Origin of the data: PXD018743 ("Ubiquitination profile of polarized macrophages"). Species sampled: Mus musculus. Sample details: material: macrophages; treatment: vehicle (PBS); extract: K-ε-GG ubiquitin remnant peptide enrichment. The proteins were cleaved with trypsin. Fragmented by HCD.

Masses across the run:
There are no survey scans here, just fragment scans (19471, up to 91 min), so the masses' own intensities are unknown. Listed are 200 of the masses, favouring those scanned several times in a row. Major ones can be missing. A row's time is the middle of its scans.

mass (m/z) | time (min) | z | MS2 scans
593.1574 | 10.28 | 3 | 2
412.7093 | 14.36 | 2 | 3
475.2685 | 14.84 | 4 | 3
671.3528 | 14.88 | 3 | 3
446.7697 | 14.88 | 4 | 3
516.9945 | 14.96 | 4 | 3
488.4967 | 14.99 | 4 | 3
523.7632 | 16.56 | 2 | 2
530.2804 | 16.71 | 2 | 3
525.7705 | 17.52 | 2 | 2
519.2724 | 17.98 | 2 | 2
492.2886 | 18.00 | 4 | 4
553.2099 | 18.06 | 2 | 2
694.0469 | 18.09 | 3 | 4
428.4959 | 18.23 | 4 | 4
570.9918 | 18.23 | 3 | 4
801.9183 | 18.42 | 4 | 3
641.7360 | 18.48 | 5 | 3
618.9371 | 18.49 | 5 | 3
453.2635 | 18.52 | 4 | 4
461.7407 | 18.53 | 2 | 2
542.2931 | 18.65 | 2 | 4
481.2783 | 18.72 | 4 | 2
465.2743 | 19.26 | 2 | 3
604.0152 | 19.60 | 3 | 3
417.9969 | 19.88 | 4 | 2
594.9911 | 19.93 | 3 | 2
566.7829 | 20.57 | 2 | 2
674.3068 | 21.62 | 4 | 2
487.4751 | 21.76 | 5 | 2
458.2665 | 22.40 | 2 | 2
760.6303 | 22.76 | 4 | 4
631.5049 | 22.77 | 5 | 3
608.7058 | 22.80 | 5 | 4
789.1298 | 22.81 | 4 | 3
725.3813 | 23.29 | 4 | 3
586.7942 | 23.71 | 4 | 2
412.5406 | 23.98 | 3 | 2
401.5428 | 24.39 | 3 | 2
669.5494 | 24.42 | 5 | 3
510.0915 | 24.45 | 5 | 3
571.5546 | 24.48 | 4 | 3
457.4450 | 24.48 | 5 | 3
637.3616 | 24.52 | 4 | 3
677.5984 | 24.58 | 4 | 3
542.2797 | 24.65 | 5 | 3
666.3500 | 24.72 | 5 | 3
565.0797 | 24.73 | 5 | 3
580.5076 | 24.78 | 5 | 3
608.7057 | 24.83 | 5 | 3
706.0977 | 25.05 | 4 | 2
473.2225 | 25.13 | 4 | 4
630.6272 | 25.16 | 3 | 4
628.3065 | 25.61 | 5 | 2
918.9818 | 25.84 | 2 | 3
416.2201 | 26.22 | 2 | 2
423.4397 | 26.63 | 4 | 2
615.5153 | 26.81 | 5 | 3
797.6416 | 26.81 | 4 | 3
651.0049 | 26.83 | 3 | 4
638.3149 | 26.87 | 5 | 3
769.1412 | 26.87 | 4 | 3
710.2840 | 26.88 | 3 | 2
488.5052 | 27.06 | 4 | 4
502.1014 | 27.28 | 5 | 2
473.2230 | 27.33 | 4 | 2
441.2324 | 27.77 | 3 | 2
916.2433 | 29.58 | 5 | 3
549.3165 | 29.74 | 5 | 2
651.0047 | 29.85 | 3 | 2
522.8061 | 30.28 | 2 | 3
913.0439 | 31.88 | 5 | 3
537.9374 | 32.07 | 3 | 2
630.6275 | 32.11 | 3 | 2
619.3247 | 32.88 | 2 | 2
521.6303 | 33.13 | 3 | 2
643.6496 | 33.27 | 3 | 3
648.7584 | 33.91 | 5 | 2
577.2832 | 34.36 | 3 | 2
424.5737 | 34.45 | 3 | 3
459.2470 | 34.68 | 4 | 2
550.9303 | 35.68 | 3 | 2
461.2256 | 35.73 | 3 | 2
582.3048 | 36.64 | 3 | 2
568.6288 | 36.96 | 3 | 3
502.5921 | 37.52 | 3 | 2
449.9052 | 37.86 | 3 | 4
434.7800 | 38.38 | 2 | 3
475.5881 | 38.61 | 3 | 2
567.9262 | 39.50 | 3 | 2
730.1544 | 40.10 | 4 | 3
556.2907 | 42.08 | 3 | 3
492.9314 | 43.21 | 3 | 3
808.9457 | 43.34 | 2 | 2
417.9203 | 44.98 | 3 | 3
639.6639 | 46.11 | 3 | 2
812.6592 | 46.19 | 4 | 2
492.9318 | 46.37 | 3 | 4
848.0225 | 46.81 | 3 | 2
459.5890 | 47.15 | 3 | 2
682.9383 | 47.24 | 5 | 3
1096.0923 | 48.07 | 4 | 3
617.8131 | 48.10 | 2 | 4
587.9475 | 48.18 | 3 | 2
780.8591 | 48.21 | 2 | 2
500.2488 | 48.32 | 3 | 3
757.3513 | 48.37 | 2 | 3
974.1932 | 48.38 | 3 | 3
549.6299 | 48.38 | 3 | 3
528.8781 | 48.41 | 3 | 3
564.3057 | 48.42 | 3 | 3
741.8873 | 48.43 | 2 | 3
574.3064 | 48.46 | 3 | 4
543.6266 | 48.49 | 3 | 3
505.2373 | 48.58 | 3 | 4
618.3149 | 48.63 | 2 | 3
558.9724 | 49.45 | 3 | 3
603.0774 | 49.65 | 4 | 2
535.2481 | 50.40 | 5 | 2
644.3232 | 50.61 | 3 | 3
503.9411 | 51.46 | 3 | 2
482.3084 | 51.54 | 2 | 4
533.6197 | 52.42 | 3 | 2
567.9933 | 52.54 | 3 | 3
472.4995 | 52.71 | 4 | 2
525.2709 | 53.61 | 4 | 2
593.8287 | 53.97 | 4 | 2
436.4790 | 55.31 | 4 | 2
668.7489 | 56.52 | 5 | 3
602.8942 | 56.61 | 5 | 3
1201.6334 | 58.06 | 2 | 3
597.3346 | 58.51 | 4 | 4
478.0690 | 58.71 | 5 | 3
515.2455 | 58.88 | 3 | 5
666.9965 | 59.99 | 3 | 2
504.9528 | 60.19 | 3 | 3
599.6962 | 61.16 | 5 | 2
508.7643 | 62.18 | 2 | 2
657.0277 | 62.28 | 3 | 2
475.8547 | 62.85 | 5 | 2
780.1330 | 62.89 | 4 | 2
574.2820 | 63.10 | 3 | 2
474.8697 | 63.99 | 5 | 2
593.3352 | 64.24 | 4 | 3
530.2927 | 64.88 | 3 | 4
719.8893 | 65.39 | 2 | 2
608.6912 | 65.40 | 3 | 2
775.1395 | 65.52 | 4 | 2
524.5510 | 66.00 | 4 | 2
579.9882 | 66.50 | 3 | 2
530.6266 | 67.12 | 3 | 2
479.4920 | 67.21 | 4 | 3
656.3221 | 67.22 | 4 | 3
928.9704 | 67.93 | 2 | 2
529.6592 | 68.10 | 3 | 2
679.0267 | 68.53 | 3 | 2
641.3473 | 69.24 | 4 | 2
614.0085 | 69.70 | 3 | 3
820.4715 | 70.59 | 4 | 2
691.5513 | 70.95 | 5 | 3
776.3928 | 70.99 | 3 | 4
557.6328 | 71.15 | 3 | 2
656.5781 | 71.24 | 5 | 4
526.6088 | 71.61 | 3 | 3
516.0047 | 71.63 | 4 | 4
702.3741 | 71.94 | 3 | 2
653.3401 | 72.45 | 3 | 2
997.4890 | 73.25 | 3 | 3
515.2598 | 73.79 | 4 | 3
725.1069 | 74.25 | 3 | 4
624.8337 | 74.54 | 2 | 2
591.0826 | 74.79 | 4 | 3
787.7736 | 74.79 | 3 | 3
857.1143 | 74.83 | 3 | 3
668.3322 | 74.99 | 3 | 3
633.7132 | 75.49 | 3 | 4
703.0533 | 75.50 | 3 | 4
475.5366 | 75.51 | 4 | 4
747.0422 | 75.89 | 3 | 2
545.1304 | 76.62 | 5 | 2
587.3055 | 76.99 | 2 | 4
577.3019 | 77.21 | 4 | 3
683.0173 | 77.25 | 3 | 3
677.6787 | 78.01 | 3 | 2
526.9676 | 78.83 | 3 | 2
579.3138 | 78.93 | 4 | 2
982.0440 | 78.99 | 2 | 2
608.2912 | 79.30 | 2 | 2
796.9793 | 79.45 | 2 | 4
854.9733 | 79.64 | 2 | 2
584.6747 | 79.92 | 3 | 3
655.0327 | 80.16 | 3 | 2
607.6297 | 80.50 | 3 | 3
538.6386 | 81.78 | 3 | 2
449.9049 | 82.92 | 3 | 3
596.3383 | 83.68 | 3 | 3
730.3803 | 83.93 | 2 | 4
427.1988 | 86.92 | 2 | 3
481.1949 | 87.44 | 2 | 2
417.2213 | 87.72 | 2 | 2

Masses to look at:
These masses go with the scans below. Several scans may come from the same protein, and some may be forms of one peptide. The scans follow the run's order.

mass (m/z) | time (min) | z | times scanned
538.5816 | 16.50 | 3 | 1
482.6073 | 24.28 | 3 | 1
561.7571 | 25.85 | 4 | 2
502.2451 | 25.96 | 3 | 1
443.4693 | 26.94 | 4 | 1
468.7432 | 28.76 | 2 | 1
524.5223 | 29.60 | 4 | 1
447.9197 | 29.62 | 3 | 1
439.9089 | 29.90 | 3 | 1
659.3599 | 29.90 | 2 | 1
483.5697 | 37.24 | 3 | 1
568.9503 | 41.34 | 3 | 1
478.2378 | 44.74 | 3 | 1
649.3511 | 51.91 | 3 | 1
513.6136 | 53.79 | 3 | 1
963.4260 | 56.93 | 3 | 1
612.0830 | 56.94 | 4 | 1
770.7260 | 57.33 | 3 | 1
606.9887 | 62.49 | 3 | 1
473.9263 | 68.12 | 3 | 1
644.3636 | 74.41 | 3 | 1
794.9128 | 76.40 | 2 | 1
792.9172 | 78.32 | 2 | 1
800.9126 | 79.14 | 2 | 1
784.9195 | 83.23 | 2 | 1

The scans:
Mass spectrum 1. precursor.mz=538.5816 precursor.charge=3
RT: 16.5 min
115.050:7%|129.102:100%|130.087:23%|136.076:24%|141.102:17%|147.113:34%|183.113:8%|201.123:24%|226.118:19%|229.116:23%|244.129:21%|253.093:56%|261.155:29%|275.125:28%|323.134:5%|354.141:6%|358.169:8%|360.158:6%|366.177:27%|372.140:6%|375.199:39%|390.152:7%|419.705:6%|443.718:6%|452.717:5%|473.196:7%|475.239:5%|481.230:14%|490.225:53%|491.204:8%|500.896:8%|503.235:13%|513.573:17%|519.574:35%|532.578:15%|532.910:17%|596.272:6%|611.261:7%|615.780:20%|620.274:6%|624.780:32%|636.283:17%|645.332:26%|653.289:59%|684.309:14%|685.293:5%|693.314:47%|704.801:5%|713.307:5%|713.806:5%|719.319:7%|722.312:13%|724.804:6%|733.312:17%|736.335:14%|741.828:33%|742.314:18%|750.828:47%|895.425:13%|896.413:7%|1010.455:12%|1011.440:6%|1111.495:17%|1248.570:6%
Labelled peaks: 129.10 is y1-H2O | 130.09 is y1-NH3 | 136.08 is Imm-Y | 147.11 is y1 | 201.12 is a2 | 229.12 is b2 | 244.13 is y2-NH3 | 253.09 is int(DH) | 261.16 is y2 | 275.13 is int(HH) | 354.14 is int(HTD) | 358.17 is y3-NH3 | 360.16 is b6 2+ | 366.18 is b3 | 375.20 is y3 | 390.15 is int(DHH) | 473.20 is y4-NH3 | 475.24 is a4 | 481.23 is b7 2+ | 490.23 is y4 | 503.24 is b4 | 532.58 is precursor-H2O 3+ | 532.91 is precursor-NH3 3+ | 611.26 is b9-H2O 2+ | 615.78 is y9-H2O 2+ | 620.27 is b9 2+ | 624.78 is y9 2+ | 653.29 is y5 | 684.31 is y10-H2O 2+ | 693.31 is y10 2+ | 719.32 is b6 | 741.83 is y11-H2O 2+ | 742.31 is y11-NH3 2+ | 750.83 is y11 2+ | 895.43 is y6 | 1010.46 is y7 | 1111.50 is y8 | 1248.57 is y9
Putative IDs: {"IDHHTDK[GG]YDNNK": "99%"}
Protein: Coagulation factor XIII A chain (F13a1, Q8BH61)

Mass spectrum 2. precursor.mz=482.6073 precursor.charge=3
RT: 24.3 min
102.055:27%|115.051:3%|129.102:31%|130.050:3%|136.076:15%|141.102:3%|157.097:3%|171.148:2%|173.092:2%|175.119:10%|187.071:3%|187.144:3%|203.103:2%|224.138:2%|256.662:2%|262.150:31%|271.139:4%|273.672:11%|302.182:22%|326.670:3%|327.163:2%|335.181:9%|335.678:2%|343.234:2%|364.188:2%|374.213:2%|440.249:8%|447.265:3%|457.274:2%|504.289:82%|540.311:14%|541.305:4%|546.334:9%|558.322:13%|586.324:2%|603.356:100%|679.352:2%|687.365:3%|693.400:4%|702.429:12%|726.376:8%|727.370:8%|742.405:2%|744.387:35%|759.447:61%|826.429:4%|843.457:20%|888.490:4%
Labelled peaks: 102.06 is Imm-E | 129.10 is int(GV-CO) | 157.10 is int(GV) | 175.12 is y1 | 187.07 is int(EG) | 262.15 is y2 | 302.18 is y4 2+ | 335.18 is b6-H2O 2+ | 343.23 is b3 | 364.19 is b7-NH3 2+ | 440.25 is b4-NH3 | 457.27 is b4 | 504.29 is y3 | 540.31 is b5-H2O | 558.32 is b5 | 603.36 is y4 | 687.37 is b6 | 702.43 is y5 | 726.38 is b7-H2O | 744.39 is b7 | 759.45 is y6 | 826.43 is b8-NH3 | 843.46 is b8 | 888.49 is y7
Putative IDs: {"KTLNTEGVVK[GG]SR": "99%"}
Protein: Coagulation factor XIII A chain (F13a1, Q8BH61)

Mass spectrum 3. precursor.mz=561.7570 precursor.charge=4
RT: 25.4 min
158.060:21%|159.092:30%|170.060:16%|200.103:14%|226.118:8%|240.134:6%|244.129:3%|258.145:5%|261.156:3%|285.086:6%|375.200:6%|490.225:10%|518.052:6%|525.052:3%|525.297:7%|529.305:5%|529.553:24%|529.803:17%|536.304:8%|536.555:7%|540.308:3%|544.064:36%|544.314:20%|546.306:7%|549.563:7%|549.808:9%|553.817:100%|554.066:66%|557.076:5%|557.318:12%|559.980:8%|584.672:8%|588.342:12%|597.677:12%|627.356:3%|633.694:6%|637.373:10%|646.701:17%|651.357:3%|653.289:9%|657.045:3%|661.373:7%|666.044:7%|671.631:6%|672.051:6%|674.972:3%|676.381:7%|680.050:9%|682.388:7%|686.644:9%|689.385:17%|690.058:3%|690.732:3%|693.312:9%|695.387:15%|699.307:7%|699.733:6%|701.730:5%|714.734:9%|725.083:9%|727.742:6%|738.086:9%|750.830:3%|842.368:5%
Against scan 1, the neutral mass is about 630.28 Da heavier. The peaks in common include scan 1's y2, y3, y4, y5, y10 2+ and y11 2+.
Labelled peaks: 159.09 is Imm-W | 244.13 is y2-NH3 | 261.16 is y2 | 375.20 is y3 | 490.23 is y4 | 653.29 is y5 | 686.64 is y16 3+ | 693.31 is y10 2+ | 750.83 is y11 2+ | 842.37 is b7-NH3
Putative IDs: {"WDSNKIDHHTDK[GG]YDNNK": "90%"}
Protein: Coagulation factor XIII A chain (F13a1, Q8BH61)

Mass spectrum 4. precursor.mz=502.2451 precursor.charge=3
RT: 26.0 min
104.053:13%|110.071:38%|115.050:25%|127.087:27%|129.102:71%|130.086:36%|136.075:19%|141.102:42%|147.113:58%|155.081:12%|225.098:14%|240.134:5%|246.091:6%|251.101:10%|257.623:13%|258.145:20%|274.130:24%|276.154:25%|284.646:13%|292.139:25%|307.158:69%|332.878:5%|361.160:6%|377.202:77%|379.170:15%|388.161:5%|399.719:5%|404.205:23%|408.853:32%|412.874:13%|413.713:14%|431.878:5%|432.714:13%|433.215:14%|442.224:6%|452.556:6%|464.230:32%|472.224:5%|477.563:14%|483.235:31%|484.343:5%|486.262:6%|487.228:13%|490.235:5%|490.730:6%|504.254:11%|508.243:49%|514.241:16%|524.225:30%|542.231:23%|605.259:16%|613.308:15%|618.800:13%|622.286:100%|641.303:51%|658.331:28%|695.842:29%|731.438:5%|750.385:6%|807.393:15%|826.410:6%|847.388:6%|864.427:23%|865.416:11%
Labelled peaks: 104.05 is Imm-M | 110.07 is Imm-H | 127.09 is a2 | 129.10 is y1-H2O | 130.09 is y1-NH3 | 136.08 is Imm-Y | 147.11 is y1 | 155.08 is b2 | 225.10 is int(HS) | 246.09 is int(NM) | 251.10 is int(SY) | 258.15 is y2-H2O | 274.13 is b3-H2O | 276.15 is y2 | 292.14 is b3 | 361.16 is b4-H2O | 377.20 is y3 | 379.17 is b4 | 388.16 is int(HSY) | 432.71 is y6 2+ | 433.22 is b7-H2O 2+ | 442.22 is b7 2+ | 483.24 is y11 3+ | 487.23 is int(HSYV) | 490.24 is y4-H2O | 490.73 is b8-NH3 2+ | 508.24 is y4 | 514.24 is a5 | 524.23 is b5-H2O | 542.23 is b5 | 605.26 is y5-NH3 | 613.31 is a6 | 622.29 is y5 | 641.30 is b6 | 847.39 is y6-NH3 | 864.43 is y6
Putative IDs: {"GPHSYVK[GG]NMTEK": "99%"}
Protein: Lathosterol oxidase (Sc5d, O88822)

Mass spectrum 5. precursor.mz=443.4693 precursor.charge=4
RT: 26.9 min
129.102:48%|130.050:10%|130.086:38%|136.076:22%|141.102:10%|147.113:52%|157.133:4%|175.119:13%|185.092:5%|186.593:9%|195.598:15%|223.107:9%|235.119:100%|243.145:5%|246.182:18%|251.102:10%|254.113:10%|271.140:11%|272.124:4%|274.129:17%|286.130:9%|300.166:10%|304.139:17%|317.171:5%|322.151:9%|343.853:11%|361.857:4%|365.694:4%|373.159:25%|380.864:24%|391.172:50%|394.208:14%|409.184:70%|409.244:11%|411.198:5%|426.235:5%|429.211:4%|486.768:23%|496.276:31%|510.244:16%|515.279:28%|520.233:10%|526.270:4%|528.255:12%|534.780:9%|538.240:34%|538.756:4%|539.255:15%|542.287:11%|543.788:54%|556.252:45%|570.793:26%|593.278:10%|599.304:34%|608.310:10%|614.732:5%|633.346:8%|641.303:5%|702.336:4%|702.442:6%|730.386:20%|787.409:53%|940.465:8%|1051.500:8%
Labelled peaks: 129.10 is y1-H2O | 130.09 is y1-NH3 | 136.08 is Imm-Y | 147.11 is y1 | 185.09 is int(PS) | 223.11 is int(SY-CO) | 235.12 is b2 | 246.18 is y2 | 251.10 is int(SY) | 254.11 is int(PSS-H2O) | 272.12 is int(PSS) | 300.17 is int(GK[GG]) | 304.14 is b3-H2O | 317.17 is y5 2+ | 322.15 is b3 | 343.85 is y8 3+ | 365.69 is y6 2+ | 391.17 is b4-H2O | 394.21 is y7 2+ | 409.18 is b4 | 409.24 is y3 | 411.20 is int(EGK[GG]-H2O) | 429.21 is int(EGK[GG]) | 496.28 is y4 | 515.28 is y8 2+ | 528.26 is a5 | 534.78 is y9-H2O 2+ | 538.24 is b5-H2O | 543.79 is y9 2+ | 556.25 is b5 | 599.30 is y10-H2O 2+ | 608.31 is y10 2+ | 730.39 is y6 | 787.41 is y7
Putative IDs: {"HPSSFEGK[GG]GPHSYVK": "99%"}
Protein: Lathosterol oxidase (Sc5d, O88822)

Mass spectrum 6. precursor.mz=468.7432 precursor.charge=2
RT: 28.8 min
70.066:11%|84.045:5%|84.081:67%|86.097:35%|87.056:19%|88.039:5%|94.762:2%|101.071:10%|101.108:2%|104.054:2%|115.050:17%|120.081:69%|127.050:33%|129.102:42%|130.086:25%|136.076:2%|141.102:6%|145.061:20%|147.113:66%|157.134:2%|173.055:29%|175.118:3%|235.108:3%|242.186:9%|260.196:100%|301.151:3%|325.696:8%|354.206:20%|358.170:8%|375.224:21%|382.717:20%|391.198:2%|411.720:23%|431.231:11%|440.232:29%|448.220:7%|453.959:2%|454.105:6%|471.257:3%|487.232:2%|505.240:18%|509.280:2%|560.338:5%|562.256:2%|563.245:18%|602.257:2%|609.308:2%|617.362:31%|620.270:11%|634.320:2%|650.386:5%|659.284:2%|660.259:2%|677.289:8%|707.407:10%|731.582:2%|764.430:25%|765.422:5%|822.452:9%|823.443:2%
Labelled peaks: 84.08 is Imm-K-NH3 | 86.10 is Imm-L/I | 88.04 is Imm-D | 101.11 is Imm-K | 120.08 is Imm-F | 129.10 is y1-H2O | 130.09 is y1-NH3 | 145.06 is a2 | 147.11 is y1 | 173.06 is b2 | 242.19 is y2-H2O | 260.20 is y2 | 358.17 is int(K[GG]D) | 375.22 is y3 | 382.72 is y5 2+ | 431.23 is y6-H2O 2+ | 440.23 is y6 2+ | 471.26 is int(K[GG]DI) | 505.24 is int(DFK[GG]) | 562.26 is b4 | 617.36 is y4 | 620.27 is int(DFK[GG]D) | 659.28 is b5-H2O | 660.26 is b5-NH3 | 677.29 is b5 | 764.43 is y5
Putative IDs: {"GDFK[GG]DIK": "99%"}
Protein: Coagulation factor XIII A chain (F13a1, Q8BH61)

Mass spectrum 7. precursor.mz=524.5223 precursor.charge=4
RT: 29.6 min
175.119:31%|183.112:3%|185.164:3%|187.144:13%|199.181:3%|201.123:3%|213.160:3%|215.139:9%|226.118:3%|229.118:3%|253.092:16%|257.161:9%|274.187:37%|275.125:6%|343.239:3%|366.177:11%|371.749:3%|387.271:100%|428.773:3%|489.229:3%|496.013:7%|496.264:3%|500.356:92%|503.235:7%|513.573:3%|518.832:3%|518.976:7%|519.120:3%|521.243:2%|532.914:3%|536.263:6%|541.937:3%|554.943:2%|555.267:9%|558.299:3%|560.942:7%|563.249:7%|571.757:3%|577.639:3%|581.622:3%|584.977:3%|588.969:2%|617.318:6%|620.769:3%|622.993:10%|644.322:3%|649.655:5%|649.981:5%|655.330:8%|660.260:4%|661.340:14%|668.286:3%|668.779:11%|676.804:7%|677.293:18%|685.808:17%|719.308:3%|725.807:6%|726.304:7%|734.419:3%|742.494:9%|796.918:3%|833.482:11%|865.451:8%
Against scan 1, this peptide measures about 481.34 Da heavier. Shared peaks include scan 1's b2, b3, b4 and b6. Moved by the same mass, divided by the ion's charge: scan 1's y2 to 742.49 (y5 here), y9 2+ to 865.45 (y13 2+ here).
Labelled peaks: 175.12 is y1 | 185.16 is int(IV-CO) | 201.12 is a2 | 213.16 is int(IV) | 229.12 is b2 | 253.09 is int(DH) | 257.16 is y2-NH3 | 274.19 is y2 | 275.13 is int(HH) | 366.18 is b3 | 371.75 is y5 2+ | 387.27 is y3 | 428.77 is y6 2+ | 500.36 is y4 | 503.24 is b4 | 563.25 is b9 2+ | 622.99 is y14 3+ | 661.34 is y15 3+ | 668.29 is b11-H2O 2+ | 668.78 is b11-NH3 2+ | 677.29 is b11 2+ | 719.31 is b6 | 742.49 is y5 | 796.92 is y12 2+ | 865.45 is y13 2+
Putative IDs: {"IDHHTDKYDNNK[GG]LIVR": "98%"}
Protein: Coagulation factor XIII A chain (F13a1, Q8BH61)

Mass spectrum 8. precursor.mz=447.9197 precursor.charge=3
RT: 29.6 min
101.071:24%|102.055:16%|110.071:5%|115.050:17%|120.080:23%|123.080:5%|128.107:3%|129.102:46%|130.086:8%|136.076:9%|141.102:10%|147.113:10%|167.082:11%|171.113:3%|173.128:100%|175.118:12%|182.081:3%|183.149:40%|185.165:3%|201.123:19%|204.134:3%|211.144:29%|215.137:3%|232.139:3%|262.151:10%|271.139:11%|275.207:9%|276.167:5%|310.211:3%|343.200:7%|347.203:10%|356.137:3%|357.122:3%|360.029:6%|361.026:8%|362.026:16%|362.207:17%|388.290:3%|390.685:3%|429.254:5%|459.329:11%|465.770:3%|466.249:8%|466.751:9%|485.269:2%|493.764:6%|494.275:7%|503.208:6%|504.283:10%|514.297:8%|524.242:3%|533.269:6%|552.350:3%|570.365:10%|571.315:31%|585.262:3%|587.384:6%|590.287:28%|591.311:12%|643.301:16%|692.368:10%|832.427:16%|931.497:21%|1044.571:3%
Labelled peaks: 102.06 is Imm-E | 173.13 is a2 | 175.12 is y1 | 201.12 is b2 | 276.17 is y2 | 310.21 is int(VPI) | 347.20 is y3 | 466.25 is y8 2+ | 466.75 is y8 2+ isotope | 533.27 is y5 | 552.35 is int(PIVK[GG]) | 571.32 is y10 2+ | 590.29 is y6 | 832.43 is y7 | 931.50 is y8 | 1044.57 is y9
Putative IDs: {"TVPIVK[GG]GGEATR": "99%"}
Protein: Methionine aminopeptidase 2 (Metap2, O08663)

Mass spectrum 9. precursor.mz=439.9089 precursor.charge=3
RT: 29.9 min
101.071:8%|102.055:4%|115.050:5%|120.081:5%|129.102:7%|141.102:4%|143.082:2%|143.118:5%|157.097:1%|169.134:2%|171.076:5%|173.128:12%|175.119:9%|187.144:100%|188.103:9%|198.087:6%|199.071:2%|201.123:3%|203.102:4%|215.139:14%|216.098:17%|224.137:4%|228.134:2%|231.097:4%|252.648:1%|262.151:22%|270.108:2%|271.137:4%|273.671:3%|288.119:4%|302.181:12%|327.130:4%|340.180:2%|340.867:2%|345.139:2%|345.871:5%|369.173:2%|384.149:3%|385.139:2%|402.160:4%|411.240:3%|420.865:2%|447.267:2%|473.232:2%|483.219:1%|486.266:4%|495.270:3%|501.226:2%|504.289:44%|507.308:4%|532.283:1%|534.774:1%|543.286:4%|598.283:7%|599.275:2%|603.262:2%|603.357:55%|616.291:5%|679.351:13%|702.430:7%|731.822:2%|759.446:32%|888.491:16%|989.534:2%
Against scan 2, this peptide measures about 128.10 Da lighter. The peaks in common include scan 2's y1, y2, y3, y4, y4 2+, y5, y6 and y7. Shifted by that mass: scan 2's b3 to 215.14 (b2 here), b7 to 616.29 (b6 here).
Labelled peaks: 102.06 is Imm-E | 129.10 is int(GV-CO) | 157.10 is int(GV) | 175.12 is y1 | 187.14 is a2 | 188.10 is int(NT-CO) | 198.09 is int(NT-H2O) | 203.10 is int(TE-CO) | 215.14 is b2 | 216.10 is int(NT) | 228.13 is int(LN) | 231.10 is int(TE) | 252.65 is y3 2+ | 262.15 is y2 | 270.11 is int(TEG-H2O) | 288.12 is int(TEG) | 302.18 is y4 2+ | 327.13 is int(NTE-H2O) | 345.14 is int(NTE) | 402.16 is int(NTEG) | 486.27 is y8-H2O 2+ | 495.27 is y8 2+ | 504.29 is y3 | 543.29 is y9-H2O 2+ | 598.28 is b6-H2O | 603.36 is y4 | 616.29 is b6 | 702.43 is y5 | 759.45 is y6 | 888.49 is y7 | 989.53 is y8
Putative IDs: {"TLNTEGVVK[GG]SR": "99%"}
Protein: Coagulation factor XIII A chain (F13a1, Q8BH61)

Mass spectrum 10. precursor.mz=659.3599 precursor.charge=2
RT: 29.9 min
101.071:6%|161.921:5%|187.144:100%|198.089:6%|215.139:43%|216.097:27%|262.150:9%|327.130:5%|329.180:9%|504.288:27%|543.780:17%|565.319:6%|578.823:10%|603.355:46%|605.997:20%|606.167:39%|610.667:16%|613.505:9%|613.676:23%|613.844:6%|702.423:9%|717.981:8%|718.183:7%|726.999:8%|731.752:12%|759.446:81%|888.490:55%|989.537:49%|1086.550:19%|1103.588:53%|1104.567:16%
Same neutral mass as scan 9, in a different charge state and at about the same time. Shared peaks include that scan's b2, y2, y3, y4, y5, y6, y7 and y8.
Labelled peaks: 187.14 is a2 | 198.09 is int(NT-H2O) | 215.14 is b2 | 216.10 is int(NT) | 262.15 is y2 | 329.18 is b3 | 504.29 is y3 | 543.78 is y9-NH3 2+ | 603.36 is y4 | 702.42 is y5 | 759.45 is y6 | 888.49 is y7 | 989.54 is y8 | 1086.55 is y9-NH3 | 1103.59 is y9
Putative IDs: {"TLNTEGVVK[GG]SR": "99%"}
Protein: Coagulation factor XIII A chain (F13a1, Q8BH61)

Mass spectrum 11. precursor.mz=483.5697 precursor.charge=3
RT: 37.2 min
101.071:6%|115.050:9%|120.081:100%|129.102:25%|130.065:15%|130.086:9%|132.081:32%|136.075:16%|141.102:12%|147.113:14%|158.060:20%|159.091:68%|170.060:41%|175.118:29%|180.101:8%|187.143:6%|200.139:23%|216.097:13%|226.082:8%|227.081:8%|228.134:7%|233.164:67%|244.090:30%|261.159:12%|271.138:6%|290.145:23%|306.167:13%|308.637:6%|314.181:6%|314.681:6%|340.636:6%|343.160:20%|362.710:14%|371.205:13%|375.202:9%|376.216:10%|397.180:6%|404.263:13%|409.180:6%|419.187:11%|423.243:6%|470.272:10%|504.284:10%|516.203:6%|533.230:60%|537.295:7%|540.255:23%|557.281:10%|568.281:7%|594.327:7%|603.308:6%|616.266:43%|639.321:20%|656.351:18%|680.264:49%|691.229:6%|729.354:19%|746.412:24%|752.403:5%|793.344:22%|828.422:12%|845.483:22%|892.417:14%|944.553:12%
Labelled peaks: 159.09 is Imm-W | 175.12 is y1 | 290.15 is y2 | 308.64 is y5-CH4SO 2+ | 340.64 is y5 2+ | 371.21 is int(GAK[GG]) | 376.22 is b6-H2O 2+ | 397.18 is y6 2+ | 419.19 is y3 | 470.27 is int(GAK[GG]V) | 516.20 is y4-NH3 | 533.23 is y4 | 540.26 is b4-NH3 | 557.28 is b4 | 616.27 is y5-CH4SO | 639.32 is b5-NH3 | 656.35 is b5 | 680.26 is y5 | 729.35 is y6-CH4SO | 752.40 is b6-NH3 | 793.34 is y6 | 828.42 is y7-CH4SO | 892.42 is y7
Putative IDs: {"WGAK[GG]VIM[Oxidation]NEDR": "99%"}
Protein: Coagulation factor XIII A chain (F13a1, Q8BH61)

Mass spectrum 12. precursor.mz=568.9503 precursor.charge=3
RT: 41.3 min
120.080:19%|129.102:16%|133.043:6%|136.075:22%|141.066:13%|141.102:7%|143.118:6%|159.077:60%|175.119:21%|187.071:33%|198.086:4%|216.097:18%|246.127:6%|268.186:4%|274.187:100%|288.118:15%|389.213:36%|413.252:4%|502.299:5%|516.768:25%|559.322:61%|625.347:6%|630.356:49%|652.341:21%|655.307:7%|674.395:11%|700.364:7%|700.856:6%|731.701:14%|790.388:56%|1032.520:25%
Labelled peaks: 133.04 is Imm-C(cam) | 159.08 is a2 | 175.12 is y1 | 187.07 is b2 | 198.09 is int(TN-H2O) | 216.10 is int(TN) | 274.19 is y2 | 288.12 is b3 | 389.21 is y3 | 413.25 is int(GIK[GG]) | 502.30 is y4 | 516.77 is y8 2+ | 559.32 is y5 | 630.36 is y6 | 652.34 is y11 2+ | 655.31 is b7-H2O | 700.36 is y12-H2O 2+ | 700.86 is y12-NH3 2+ | 790.39 is y7 | 1032.52 is y8
Putative IDs: {"DATNTGIK[GG]C[Carbamidomethyl]AGIDVR": "99%"}
Protein: Methionine aminopeptidase 2 (Metap2, O08663)

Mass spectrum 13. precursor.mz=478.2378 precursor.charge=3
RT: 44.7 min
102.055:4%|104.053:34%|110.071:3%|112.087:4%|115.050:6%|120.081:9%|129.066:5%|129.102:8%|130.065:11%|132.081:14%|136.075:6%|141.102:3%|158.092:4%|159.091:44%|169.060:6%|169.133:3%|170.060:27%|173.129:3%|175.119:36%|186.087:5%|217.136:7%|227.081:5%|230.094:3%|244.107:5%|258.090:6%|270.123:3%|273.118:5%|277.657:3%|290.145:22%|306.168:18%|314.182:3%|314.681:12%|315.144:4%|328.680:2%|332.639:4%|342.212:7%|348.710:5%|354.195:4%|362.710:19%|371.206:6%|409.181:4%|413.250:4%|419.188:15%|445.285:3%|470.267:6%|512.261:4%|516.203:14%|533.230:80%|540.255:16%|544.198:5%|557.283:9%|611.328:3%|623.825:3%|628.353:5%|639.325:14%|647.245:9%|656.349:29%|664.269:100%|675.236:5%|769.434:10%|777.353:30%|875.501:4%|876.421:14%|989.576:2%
Against scan 11, the neutral mass is about 16.00 Da lighter. Shared peaks include that scan's b4, b5, y1, y2, y3 and y4. Moved by the same mass, divided by the ion's charge: that scan's y5 to 664.27, y5 2+ to 332.64, y6 to 777.35, y7 to 876.42.
Labelled peaks: 102.06 is Imm-E | 104.05 is Imm-M | 112.09 is Imm-R-NH3 | 129.07 is int(GA) | 158.09 is y1-NH3 | 159.09 is Imm-W | 175.12 is y1 | 244.11 is b2 | 273.12 is y2-NH3 | 290.15 is y2 | 314.18 is int(AK[GG]) | 315.14 is b3 | 328.68 is b5 2+ | 332.64 is y5 2+ | 342.21 is int(K[GG]V) | 413.25 is int(AK[GG]V) | 419.19 is y3 | 470.27 is int(GAK[GG]V) | 516.20 is y4-NH3 | 533.23 is y4 | 540.26 is b4-NH3 | 557.28 is b4 | 628.35 is a5 | 639.33 is b5-NH3 | 647.25 is y5-NH3 | 656.35 is b5 | 664.27 is y5 | 769.43 is b6 | 777.35 is y6 | 876.42 is y7
Putative IDs: {"WGAK[GG]VIMNEDR": "99%"}
Protein: Coagulation factor XIII A chain (F13a1, Q8BH61)

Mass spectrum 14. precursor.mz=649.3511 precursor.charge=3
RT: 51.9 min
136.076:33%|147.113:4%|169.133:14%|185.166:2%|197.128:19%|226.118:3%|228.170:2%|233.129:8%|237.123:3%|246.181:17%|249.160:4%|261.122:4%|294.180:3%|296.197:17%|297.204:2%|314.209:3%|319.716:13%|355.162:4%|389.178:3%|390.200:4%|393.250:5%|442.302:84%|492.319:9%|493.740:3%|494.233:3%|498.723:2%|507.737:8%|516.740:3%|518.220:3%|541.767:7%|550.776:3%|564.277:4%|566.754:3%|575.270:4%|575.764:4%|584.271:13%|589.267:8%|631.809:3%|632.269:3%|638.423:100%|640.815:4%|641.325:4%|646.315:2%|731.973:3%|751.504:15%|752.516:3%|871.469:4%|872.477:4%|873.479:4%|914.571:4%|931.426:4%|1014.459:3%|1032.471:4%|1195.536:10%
Labelled peaks: 136.08 is Imm-Y | 147.11 is y1 | 169.13 is int(PV-CO) | 197.13 is int(PV) | 226.12 is int(PQ) | 228.17 is y2-H2O | 233.13 is a2 | 246.18 is y2 | 261.12 is b2 | 294.18 is int(PVP) | 296.20 is int(VPV) | 319.72 is y6 2+ | 355.16 is int(PQE) | 389.18 is b3 | 393.25 is int(PVPV) | 442.30 is y4 | 492.32 is int(PVPVV) | 507.74 is b8-H2O 2+ | 516.74 is b8 2+ | 518.22 is b4 | 564.28 is int(K[GG]GTY) | 589.27 is b9-H2O 2+ | 632.27 is b5 | 638.42 is y6 | 751.50 is y7 | 914.57 is y8 | 931.43 is b7 | 1014.46 is b8-H2O | 1032.47 is b8 | 1195.54 is b9
Putative IDs: {"YPQENK[GG]GTYIPVPVVK": "99%"}
Protein: Coagulation factor XIII A chain (F13a1, Q8BH61)

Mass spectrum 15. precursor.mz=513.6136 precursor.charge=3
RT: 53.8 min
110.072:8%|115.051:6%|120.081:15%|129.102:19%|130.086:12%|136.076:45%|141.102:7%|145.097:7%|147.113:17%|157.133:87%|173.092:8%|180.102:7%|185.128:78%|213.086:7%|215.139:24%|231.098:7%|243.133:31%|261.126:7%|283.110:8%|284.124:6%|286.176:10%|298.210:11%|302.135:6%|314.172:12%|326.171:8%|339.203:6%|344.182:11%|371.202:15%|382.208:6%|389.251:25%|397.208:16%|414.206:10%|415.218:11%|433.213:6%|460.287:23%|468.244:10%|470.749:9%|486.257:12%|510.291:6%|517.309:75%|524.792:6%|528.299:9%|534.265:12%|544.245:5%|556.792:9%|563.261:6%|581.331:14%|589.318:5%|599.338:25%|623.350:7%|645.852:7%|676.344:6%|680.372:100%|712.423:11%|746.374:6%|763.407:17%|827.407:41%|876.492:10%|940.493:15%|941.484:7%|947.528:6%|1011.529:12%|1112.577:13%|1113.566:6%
Labelled peaks: 129.10 is y1-H2O | 130.09 is y1-NH3 | 136.08 is Imm-Y | 145.10 is int(TA-CO) | 147.11 is y1 | 157.13 is a2 | 173.09 is int(TA) | 185.13 is b2 | 213.09 is int(ET-H2O) | 215.14 is int(LE-CO) | 231.10 is int(ET) | 243.13 is int(LE) | 261.13 is int(LM[Oxidation]) | 284.12 is int(ETA-H2O) | 286.18 is int(TAL) | 298.21 is b3 | 302.14 is int(ETA) | 314.17 is int(ALE) | 326.17 is int(LET-H2O) | 344.18 is int(LET) | 371.20 is int(GAK[GG]) | 382.21 is y6-CH4SO 2+ | 389.25 is y2 | 414.21 is y6 2+ | 415.22 is int(ALET) | 433.21 is int(TALM[Oxidation]) | 460.29 is y3 | 470.75 is y7 2+ | 510.29 is b5-H2O | 517.31 is y4 | 524.79 is y9-CH4SO 2+ | 528.30 is b5 | 534.27 is int(YGAK[GG]) | 556.79 is y9 2+ | 581.33 is b6-H2O | 599.34 is b6 | 680.37 is y5 | 712.42 is b7 | 763.41 is y6-CH4SO | 827.41 is y6 | 876.49 is y7-CH4SO | 940.49 is y7 | 947.53 is y8-CH4SO | 1011.53 is y8 | 1112.58 is y9
Putative IDs: {"LALETALM[Oxidation]YGAK[GG]K": "99%"}
Protein: Coagulation factor XIII A chain (F13a1, Q8BH61)

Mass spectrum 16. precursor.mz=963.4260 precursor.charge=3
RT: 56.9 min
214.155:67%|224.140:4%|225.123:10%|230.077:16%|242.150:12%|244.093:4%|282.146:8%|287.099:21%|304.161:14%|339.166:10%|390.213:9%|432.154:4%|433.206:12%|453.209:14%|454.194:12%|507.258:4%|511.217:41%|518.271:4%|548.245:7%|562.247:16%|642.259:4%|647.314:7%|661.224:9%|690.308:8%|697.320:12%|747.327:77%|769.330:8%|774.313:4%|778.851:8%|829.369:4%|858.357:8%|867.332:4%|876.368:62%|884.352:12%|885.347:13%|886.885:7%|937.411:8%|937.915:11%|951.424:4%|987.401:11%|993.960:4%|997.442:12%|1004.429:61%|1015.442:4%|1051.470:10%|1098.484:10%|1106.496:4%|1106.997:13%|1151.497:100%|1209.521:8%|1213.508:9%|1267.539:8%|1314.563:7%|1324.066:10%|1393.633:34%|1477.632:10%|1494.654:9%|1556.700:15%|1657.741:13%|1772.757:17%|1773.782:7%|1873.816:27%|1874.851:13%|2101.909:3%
Labelled peaks: 214.16 is a2 | 224.14 is b2-H2O | 225.12 is b2-NH3 | 230.08 is int(GGD) | 242.15 is b2 | 244.09 is int(QD) | 282.15 is b3-NH3 | 287.10 is int(GGDG) | 304.16 is y2 | 339.17 is b4-NH3 | 390.21 is int(K[GG]F) | 432.15 is int(DGMQ) | 433.21 is y3 | 453.21 is b5-H2O | 454.19 is b5-NH3 | 507.26 is int(TYK[GG]) | 511.22 is b6-NH3 | 518.27 is int(K[GG]FQ) | 562.25 is y4 | 642.26 is b7-NH3 | 647.31 is int(K[GG]FQE) | 690.31 is y5 | 697.32 is y10 2+ | 747.33 is y6 | 769.33 is b8-H2O | 778.85 is y11 2+ | 829.37 is y12 2+ | 858.36 is y7-H2O | 876.37 is y7 | 884.35 is b9-H2O | 885.35 is b9-NH3 | 886.89 is y13 2+ | 937.41 is y14 2+ | 937.92 is y14 2+ isotope | 987.40 is y8-NH3 | 993.96 is y15 2+ | 997.44 is b10-H2O | 1004.43 is y8 | 1015.44 is b10 | 1051.47 is y16 2+ | 1098.48 is b11-H2O | 1106.50 is y17-H2O 2+ | 1107.00 is y17-NH3 2+ | 1151.50 is y9 | 1209.52 is y19 2+ | 1213.51 is b12-H2O | 1314.56 is b13-H2O | 1324.07 is y22 2+ | 1393.63 is y10 | 1477.63 is b14-H2O | 1556.70 is y11 | 1657.74 is y12 | 1772.76 is y13 | 1873.82 is y14 | 2101.91 is y16
Putative IDs: {"QIGGDGMQDITDTYK[GG]FQEGQEEER": "99%"}
Protein: Coagulation factor XIII A chain (F13a1, Q8BH61)

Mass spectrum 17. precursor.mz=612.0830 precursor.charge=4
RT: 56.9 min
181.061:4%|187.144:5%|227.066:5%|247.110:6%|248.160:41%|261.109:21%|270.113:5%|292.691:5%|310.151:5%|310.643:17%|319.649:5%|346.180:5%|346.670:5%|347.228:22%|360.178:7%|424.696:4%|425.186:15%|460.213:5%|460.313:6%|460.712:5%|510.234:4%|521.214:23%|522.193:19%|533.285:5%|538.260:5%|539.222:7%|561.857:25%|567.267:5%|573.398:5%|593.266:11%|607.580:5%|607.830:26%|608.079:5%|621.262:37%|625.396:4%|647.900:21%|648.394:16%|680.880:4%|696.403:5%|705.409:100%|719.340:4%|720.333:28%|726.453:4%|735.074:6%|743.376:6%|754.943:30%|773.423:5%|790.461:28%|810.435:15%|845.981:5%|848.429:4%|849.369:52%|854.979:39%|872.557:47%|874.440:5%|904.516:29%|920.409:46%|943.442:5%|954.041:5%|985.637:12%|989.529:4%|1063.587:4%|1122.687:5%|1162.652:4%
Labelled peaks: 227.07 is b2-NH3 | 248.16 is y2 | 261.11 is b5-H2O 2+ | 270.11 is b5 2+ | 310.15 is int(ATH) | 310.64 is b6-H2O 2+ | 319.65 is b6 2+ | 347.23 is y3 | 360.18 is b7-H2O 2+ | 424.70 is b8-H2O 2+ | 425.19 is b8-NH3 2+ | 460.21 is b9-H2O 2+ | 460.31 is y4 | 460.71 is b9-NH3 2+ | 521.21 is b5-H2O | 522.19 is b5-NH3 | 539.22 is b5 | 561.86 is y9 2+ | 567.27 is b11-H2O 2+ | 573.40 is y5 | 607.58 is precursor-H2O 4+ | 607.83 is precursor-NH3 4+ | 608.08 is precursor-NH3 4+ isotope | 621.26 is b6-NH3 | 647.90 is y11 2+ | 696.40 is y12-H2O 2+ | 705.41 is y12 2+ | 719.34 is b7-H2O | 720.33 is b7-NH3 | 754.94 is y13 2+ | 790.46 is y14 2+ | 845.98 is y15-H2O 2+ | 849.37 is b8-NH3 | 854.98 is y15 2+ | 872.56 is y7 | 904.52 is y16 2+ | 920.41 is b9-NH3 | 954.04 is y17 2+ | 985.64 is y8 | 1122.69 is y9
Putative IDs: {"QDGTHVVEAVDATHIGK[GG]LIVTK": "99%"}
Protein: Coagulation factor XIII A chain (F13a1, Q8BH61)

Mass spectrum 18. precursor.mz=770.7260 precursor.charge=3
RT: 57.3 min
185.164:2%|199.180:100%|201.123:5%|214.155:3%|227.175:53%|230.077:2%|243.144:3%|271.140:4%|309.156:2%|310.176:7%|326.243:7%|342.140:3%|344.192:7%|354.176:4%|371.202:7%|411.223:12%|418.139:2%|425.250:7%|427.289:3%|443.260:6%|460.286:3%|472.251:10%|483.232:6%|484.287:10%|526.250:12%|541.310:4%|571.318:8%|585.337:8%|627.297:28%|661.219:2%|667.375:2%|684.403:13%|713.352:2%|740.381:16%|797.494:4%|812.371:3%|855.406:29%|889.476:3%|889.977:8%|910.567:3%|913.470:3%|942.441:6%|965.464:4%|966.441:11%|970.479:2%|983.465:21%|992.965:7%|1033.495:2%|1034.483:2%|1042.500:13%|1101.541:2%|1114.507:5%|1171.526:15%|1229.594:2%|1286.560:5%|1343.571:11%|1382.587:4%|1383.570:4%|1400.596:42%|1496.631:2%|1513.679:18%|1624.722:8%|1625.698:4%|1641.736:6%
Labelled peaks: 199.18 is a2 | 201.12 is int(VT) | 227.18 is b2 | 230.08 is int(GGD) | 310.18 is y2 | 326.24 is b3 | 344.19 is int(TK[GG]) | 371.20 is int(K[GG]Q) | 411.22 is y3 | 425.25 is int(VTK[GG]-H2O) | 427.29 is b4 | 443.26 is int(VTK[GG]) | 472.25 is int(TK[GG]Q) | 483.23 is y8-H2O 2+ | 484.29 is int(K[GG]QI) | 526.25 is y4 | 541.31 is int(K[GG]QIG) | 571.32 is int(VTK[GG]Q) | 585.34 is int(TK[GG]QI) | 627.30 is y5 | 740.38 is y6 | 812.37 is y15-H2O 2+ | 855.41 is y7 | 910.57 is b7 | 942.44 is y16 2+ | 965.46 is y8-H2O | 966.44 is y8-NH3 | 983.47 is y8 | 992.97 is y17 2+ | 1033.50 is y18-H2O 2+ | 1042.50 is y18 2+ | 1114.51 is y9 | 1171.53 is y10 | 1286.56 is y11 | 1343.57 is y12 | 1382.59 is y13-H2O | 1383.57 is y13-NH3 | 1400.60 is y13 | 1513.68 is y14 | 1624.72 is y15-NH3 | 1641.74 is y15
Putative IDs: {"LIVTK[GG]QIGGDGMQDITDTYK": "99%"}
Protein: Coagulation factor XIII A chain (F13a1, Q8BH61)

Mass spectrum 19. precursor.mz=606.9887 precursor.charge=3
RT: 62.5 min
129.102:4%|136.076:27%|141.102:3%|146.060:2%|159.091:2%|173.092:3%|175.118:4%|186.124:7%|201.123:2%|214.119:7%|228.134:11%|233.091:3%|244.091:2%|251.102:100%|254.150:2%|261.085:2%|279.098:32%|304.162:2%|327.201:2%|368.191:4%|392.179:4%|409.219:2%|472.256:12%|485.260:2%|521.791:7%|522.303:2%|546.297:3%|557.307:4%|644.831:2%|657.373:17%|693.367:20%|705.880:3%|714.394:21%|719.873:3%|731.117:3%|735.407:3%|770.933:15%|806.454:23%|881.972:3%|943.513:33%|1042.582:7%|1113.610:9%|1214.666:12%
Labelled peaks: 136.08 is Imm-Y | 173.09 is int(TA) | 175.12 is y1 | 186.12 is int(NV-CO) | 201.12 is int(VT) | 214.12 is int(NV) | 228.13 is int(LN) | 251.10 is a2 | 261.09 is b2-H2O | 279.10 is b2 | 304.16 is y2 | 327.20 is int(LNV) | 392.18 is b3 | 409.22 is int(TAVH) | 472.26 is y6 2+ | 521.79 is y7 2+ | 546.30 is y3 | 557.31 is y8 2+ | 657.37 is y10 2+ | 693.37 is y4 | 705.88 is y11-NH3 2+ | 714.39 is y11 2+ | 770.93 is y12 2+ | 806.45 is y5 | 943.51 is y6 | 1042.58 is y7 | 1113.61 is y8 | 1214.67 is y9
Putative IDs: {"DYLNVTAVHLFK[GG]ER": "99%"}
Protein: Coagulation factor XIII A chain (F13a1, Q8BH61)

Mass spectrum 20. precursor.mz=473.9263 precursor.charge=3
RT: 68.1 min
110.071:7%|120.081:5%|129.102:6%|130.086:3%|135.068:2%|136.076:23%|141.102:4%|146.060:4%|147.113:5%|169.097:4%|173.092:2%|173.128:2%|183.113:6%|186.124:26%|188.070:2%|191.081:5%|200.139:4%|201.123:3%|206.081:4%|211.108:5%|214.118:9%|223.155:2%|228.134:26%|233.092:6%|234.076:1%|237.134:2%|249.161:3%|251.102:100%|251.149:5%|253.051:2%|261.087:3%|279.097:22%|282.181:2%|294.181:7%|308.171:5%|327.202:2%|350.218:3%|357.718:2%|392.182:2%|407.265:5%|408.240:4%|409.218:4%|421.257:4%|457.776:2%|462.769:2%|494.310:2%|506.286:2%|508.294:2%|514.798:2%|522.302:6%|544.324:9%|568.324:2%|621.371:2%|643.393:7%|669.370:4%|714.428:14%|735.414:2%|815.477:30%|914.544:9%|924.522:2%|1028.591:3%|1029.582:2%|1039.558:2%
Relative to scan 19, this peptide measures about 399.19 Da lighter. The peaks in common include that scan's b2 and b3. Moved by the same mass: scan 19's y3 to 147.11 (y1 here), y4 to 294.18 (y2 here), y5 to 407.27 (y3 here), y6 to 544.32 (y4 here), y7 to 643.39 (y5 here).
Labelled peaks: 110.07 is Imm-H | 120.08 is Imm-F | 129.10 is y1-H2O | 130.09 is y1-NH3 | 136.08 is Imm-Y | 147.11 is y1 | 173.09 is int(TA) | 173.13 is int(VT-CO) | 183.11 is int(VT-H2O) | 186.12 is int(NV-CO) | 200.14 is int(LN-CO) | 201.12 is int(VT) | 214.12 is int(NV) | 223.16 is int(HL-CO) | 228.13 is int(LN) | 237.13 is int(VH) | 251.10 is a2 | 251.15 is int(HL) | 261.09 is b2-H2O | 279.10 is b2 | 294.18 is y2 | 308.17 is int(AVH) | 327.20 is int(LNV) | 350.22 is int(VHL) | 357.72 is y6 2+ | 392.18 is b3 | 407.27 is y3 | 408.24 is y7 2+ | 409.22 is int(TAVH) | 421.26 is int(AVHL) | 457.78 is y8 2+ | 506.29 is y9-NH3 2+ | 514.80 is y9 2+ | 544.32 is y4 | 643.39 is y5 | 714.43 is y6 | 815.48 is y7 | 914.54 is y8 | 1028.59 is y9
Putative IDs: {"DYLNVTAVHLFK": "99%"}
Protein: Coagulation factor XIII A chain (F13a1, Q8BH61)

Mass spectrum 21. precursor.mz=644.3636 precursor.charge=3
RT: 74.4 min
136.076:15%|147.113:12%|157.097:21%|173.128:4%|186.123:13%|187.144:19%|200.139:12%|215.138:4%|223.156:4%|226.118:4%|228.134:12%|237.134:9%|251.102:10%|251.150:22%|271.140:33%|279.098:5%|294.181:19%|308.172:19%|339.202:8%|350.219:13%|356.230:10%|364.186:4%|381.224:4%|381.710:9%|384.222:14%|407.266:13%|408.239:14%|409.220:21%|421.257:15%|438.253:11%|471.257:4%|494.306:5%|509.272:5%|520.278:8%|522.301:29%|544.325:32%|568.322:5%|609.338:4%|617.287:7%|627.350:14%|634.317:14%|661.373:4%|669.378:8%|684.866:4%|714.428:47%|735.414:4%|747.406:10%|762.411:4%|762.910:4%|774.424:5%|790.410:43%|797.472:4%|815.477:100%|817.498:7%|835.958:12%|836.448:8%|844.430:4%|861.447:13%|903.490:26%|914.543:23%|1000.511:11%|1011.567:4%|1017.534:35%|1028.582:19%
Against scan 20, the neutral mass is about 511.31 Da heavier. Recurring here: that scan's y2, y3, y4, y6, y7, y7 2+, y8 and y9. Shifted by that mass: that scan's b2 to 790.41 (b7 here), b3 to 903.49 (b8 here).
Labelled peaks: 136.08 is Imm-Y | 147.11 is y1 | 157.10 is b2 | 200.14 is int(NL-CO) | 223.16 is int(HL-CO) | 228.13 is int(NL) | 237.13 is int(VH) | 251.10 is int(DY-CO) | 251.15 is int(HL) | 271.14 is b3 | 279.10 is int(DY) | 294.18 is y2 | 308.17 is int(AVH) | 350.22 is int(VHL) | 356.23 is a4 | 384.22 is b4 | 407.27 is y3 | 408.24 is y7 2+ | 409.22 is int(TAVH) | 421.26 is int(AVHL) | 471.26 is int(NLKD) | 494.31 is b5-H2O | 509.27 is b9 2+ | 520.28 is int(LKDY) | 544.33 is y4 | 609.34 is b11 2+ | 627.35 is b6 | 714.43 is y6 | 762.41 is a7 | 762.91 is b14 2+ | 774.42 is y13 2+ | 790.41 is b7 | 797.47 is y7-H2O | 815.48 is y7 | 903.49 is b8 | 914.54 is y8 | 1000.51 is b9-NH3 | 1011.57 is y9-NH3 | 1017.53 is b9 | 1028.58 is y9
Putative IDs: {"GVNLKDYLNVTAVHLFK": "99%"}
Protein: Coagulation factor XIII A chain (F13a1, Q8BH61)

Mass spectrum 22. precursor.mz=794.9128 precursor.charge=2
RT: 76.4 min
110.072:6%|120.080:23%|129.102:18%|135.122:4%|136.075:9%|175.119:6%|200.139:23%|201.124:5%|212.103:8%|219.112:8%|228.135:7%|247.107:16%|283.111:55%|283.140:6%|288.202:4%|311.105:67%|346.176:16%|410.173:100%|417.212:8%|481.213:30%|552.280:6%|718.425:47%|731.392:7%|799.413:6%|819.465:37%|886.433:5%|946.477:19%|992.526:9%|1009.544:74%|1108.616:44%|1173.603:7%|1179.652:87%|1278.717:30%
Labelled peaks: 136.08 is Imm-Y | 175.12 is y1 | 247.11 is b2-CH4SO | 283.11 is a2 | 288.20 is y2 | 311.11 is b2 | 346.18 is b3-CH4SO | 410.17 is b3 | 417.21 is b4-CH4SO | 481.21 is b4 | 718.43 is y6 | 819.47 is y7 | 992.53 is y8-NH3 | 1009.54 is y8 | 1108.62 is y9 | 1179.65 is y10 | 1278.72 is y11
Putative IDs: {"M[Oxidation]YVAVW[Trp->Kynurenin]TPYGILR": "90%"}
Protein: Coagulation factor XIII A chain (F13a1, Q8BH61)

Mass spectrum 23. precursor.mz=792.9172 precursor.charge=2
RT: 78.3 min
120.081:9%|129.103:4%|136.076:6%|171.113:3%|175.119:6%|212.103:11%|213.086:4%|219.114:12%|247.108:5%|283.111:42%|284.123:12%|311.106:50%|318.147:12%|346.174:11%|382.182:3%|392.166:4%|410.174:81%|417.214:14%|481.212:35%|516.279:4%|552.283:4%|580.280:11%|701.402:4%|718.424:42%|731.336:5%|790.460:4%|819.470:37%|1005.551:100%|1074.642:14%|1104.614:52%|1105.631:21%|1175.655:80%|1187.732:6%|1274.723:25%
Compared with scan 22, this peptide measures about 3.99 Da lighter. Shared peaks include scan 22's b2, b3, b4, y1, y6 and y7. Shifted by that mass: scan 22's y8 to 1005.55, y9 to 1104.61, y10 to 1175.66, y11 to 1274.72.
Labelled peaks: 136.08 is Imm-Y | 171.11 is int(VA) | 175.12 is y1 | 247.11 is b2-CH4SO | 283.11 is a2 | 311.11 is b2 | 318.15 is int(PYG) | 346.17 is b3-CH4SO | 382.18 is a3 | 392.17 is b3-H2O | 410.17 is b3 | 417.21 is b4-CH4SO | 481.21 is b4 | 516.28 is b5-CH4SO | 552.28 is a5 | 580.28 is b5 | 701.40 is y6-NH3 | 718.42 is y6 | 819.47 is y7 | 1005.55 is y8 | 1104.61 is y9 | 1175.66 is y10 | 1274.72 is y11
Putative IDs: {"M[Oxidation]YVAVWTPYGILR": "99%"}
Protein: Coagulation factor XIII A chain (F13a1, Q8BH61)

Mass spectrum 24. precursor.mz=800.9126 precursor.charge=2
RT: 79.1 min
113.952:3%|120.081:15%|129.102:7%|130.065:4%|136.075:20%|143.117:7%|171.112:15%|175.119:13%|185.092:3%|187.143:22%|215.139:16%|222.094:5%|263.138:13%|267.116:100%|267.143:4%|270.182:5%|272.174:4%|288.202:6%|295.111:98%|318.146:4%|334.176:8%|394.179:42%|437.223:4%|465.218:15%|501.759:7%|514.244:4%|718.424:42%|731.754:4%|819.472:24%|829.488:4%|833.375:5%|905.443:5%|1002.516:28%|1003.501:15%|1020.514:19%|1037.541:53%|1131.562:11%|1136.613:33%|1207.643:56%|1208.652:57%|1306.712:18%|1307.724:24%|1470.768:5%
Relative to scan 23, this peptide measures about 15.99 Da heavier. Recurring here: scan 23's y1, y6 and y7.
Labelled peaks: 136.08 is Imm-Y | 143.12 is int(VA-CO) | 171.11 is int(VA) | 175.12 is y1 | 263.14 is int(YV) | 267.12 is a2 | 270.18 is int(VAV) | 288.20 is y2 | 295.11 is b2 | 318.15 is int(VW[Dioxidation]) | 334.18 is int(YVA) | 394.18 is b3 | 437.22 is a4 | 465.22 is b4 | 718.42 is y6 | 819.47 is y7 | 1020.51 is y8-NH3 | 1037.54 is y8 | 1136.61 is y9 | 1207.64 is y10 | 1208.65 is y10 isotope | 1306.71 is y11 | 1307.72 is y11 isotope
Putative IDs: {"MYVAVW[Dioxidation]TPYGILR": "90%"}
Protein: Coagulation factor XIII A chain (F13a1, Q8BH61)

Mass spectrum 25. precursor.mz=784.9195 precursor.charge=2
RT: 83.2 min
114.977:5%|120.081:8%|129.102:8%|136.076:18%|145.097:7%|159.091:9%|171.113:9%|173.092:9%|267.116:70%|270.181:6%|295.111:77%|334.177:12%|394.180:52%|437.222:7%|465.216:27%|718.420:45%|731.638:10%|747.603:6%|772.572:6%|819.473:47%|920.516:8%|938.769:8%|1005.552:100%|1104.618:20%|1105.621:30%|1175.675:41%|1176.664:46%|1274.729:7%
Against scan 23, the neutral mass is about 16.00 Da lighter. Shared peaks include that scan's y6, y7, y8, y9 and y11. Shifted by that mass: that scan's b2 to 295.11, b3 to 394.18, b4 to 465.22.
Labelled peaks: 136.08 is Imm-Y | 159.09 is Imm-W | 171.11 is int(VA) | 267.12 is a2 | 270.18 is int(VAV) | 295.11 is b2 | 334.18 is int(YVA) | 394.18 is b3 | 437.22 is a4 | 465.22 is b4 | 718.42 is y6 | 819.47 is y7 | 1005.55 is y8 | 1104.62 is y9 | 1274.73 is y11
Putative IDs: {"MYVAVWTPYGILR": "99%"}
Protein: Coagulation factor XIII A chain (F13a1, Q8BH61)

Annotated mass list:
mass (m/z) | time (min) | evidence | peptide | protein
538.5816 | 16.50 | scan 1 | IDHHTDK[GG]YDNNK | F13a1
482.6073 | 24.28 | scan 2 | KTLNTEGVVK[GG]SR | F13a1
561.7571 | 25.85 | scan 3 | WDSNKIDHHTDK[GG]YDNNK | F13a1
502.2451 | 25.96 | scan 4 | GPHSYVK[GG]NMTEK | Sc5d
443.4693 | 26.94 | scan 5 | HPSSFEGK[GG]GPHSYVK | Sc5d
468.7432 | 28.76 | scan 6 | GDFK[GG]DIK | F13a1
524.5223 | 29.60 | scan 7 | IDHHTDKYDNNK[GG]LIVR | F13a1
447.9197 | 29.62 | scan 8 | TVPIVK[GG]GGEATR | Metap2
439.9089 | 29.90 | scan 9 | TLNTEGVVK[GG]SR | F13a1
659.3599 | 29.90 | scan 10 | TLNTEGVVK[GG]SR | F13a1
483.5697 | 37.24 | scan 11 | WGAK[GG]VIM[Oxidation]NEDR | F13a1
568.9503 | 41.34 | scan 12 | DATNTGIK[GG]C[Carbamidomethyl]AGIDVR | Metap2
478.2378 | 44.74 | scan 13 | WGAK[GG]VIMNEDR | F13a1
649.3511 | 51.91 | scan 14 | YPQENK[GG]GTYIPVPVVK | F13a1
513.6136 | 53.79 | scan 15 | LALETALM[Oxidation]YGAK[GG]K | F13a1
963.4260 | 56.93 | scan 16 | QIGGDGMQDITDTYK[GG]FQEGQEEER | F13a1
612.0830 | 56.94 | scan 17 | QDGTHVVEAVDATHIGK[GG]LIVTK | F13a1
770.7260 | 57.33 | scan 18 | LIVTK[GG]QIGGDGMQDITDTYK | F13a1
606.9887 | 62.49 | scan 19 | DYLNVTAVHLFK[GG]ER | F13a1
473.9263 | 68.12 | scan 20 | DYLNVTAVHLFK | F13a1
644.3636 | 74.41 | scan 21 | GVNLKDYLNVTAVHLFK | F13a1
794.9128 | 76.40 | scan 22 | M[Oxidation]YVAVW[Trp->Kynurenin]TPYGILR | F13a1
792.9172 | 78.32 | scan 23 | M[Oxidation]YVAVWTPYGILR | F13a1
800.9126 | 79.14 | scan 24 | MYVAVW[Dioxidation]TPYGILR | F13a1
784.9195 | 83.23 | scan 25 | MYVAVWTPYGILR | F13a1

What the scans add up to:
- Scans 1, 2, 3, 6, 7, 9, 10, 11, 13, 14, 15, 16, 17, 18, 19, 20, 21, 22, 23, 24 and 25: 16 peptides of Coagulation factor XIII A chain (F13a1, Q8BH61). These scans cover residues 39-78, 109-124, 131-141, 160-172, 216-222 and 447-516 of its 732 residues.
- Scans 4 and 5: 2 peptides of Lathosterol oxidase (Sc5d, O88822). These scans cover residues 256-275 of its 299 residues.
- Scans 8 and 12: 2 peptides of Methionine aminopeptidase 2 (Metap2, O08663). These scans cover residues 282-296 and 343-354 of its 478 residues.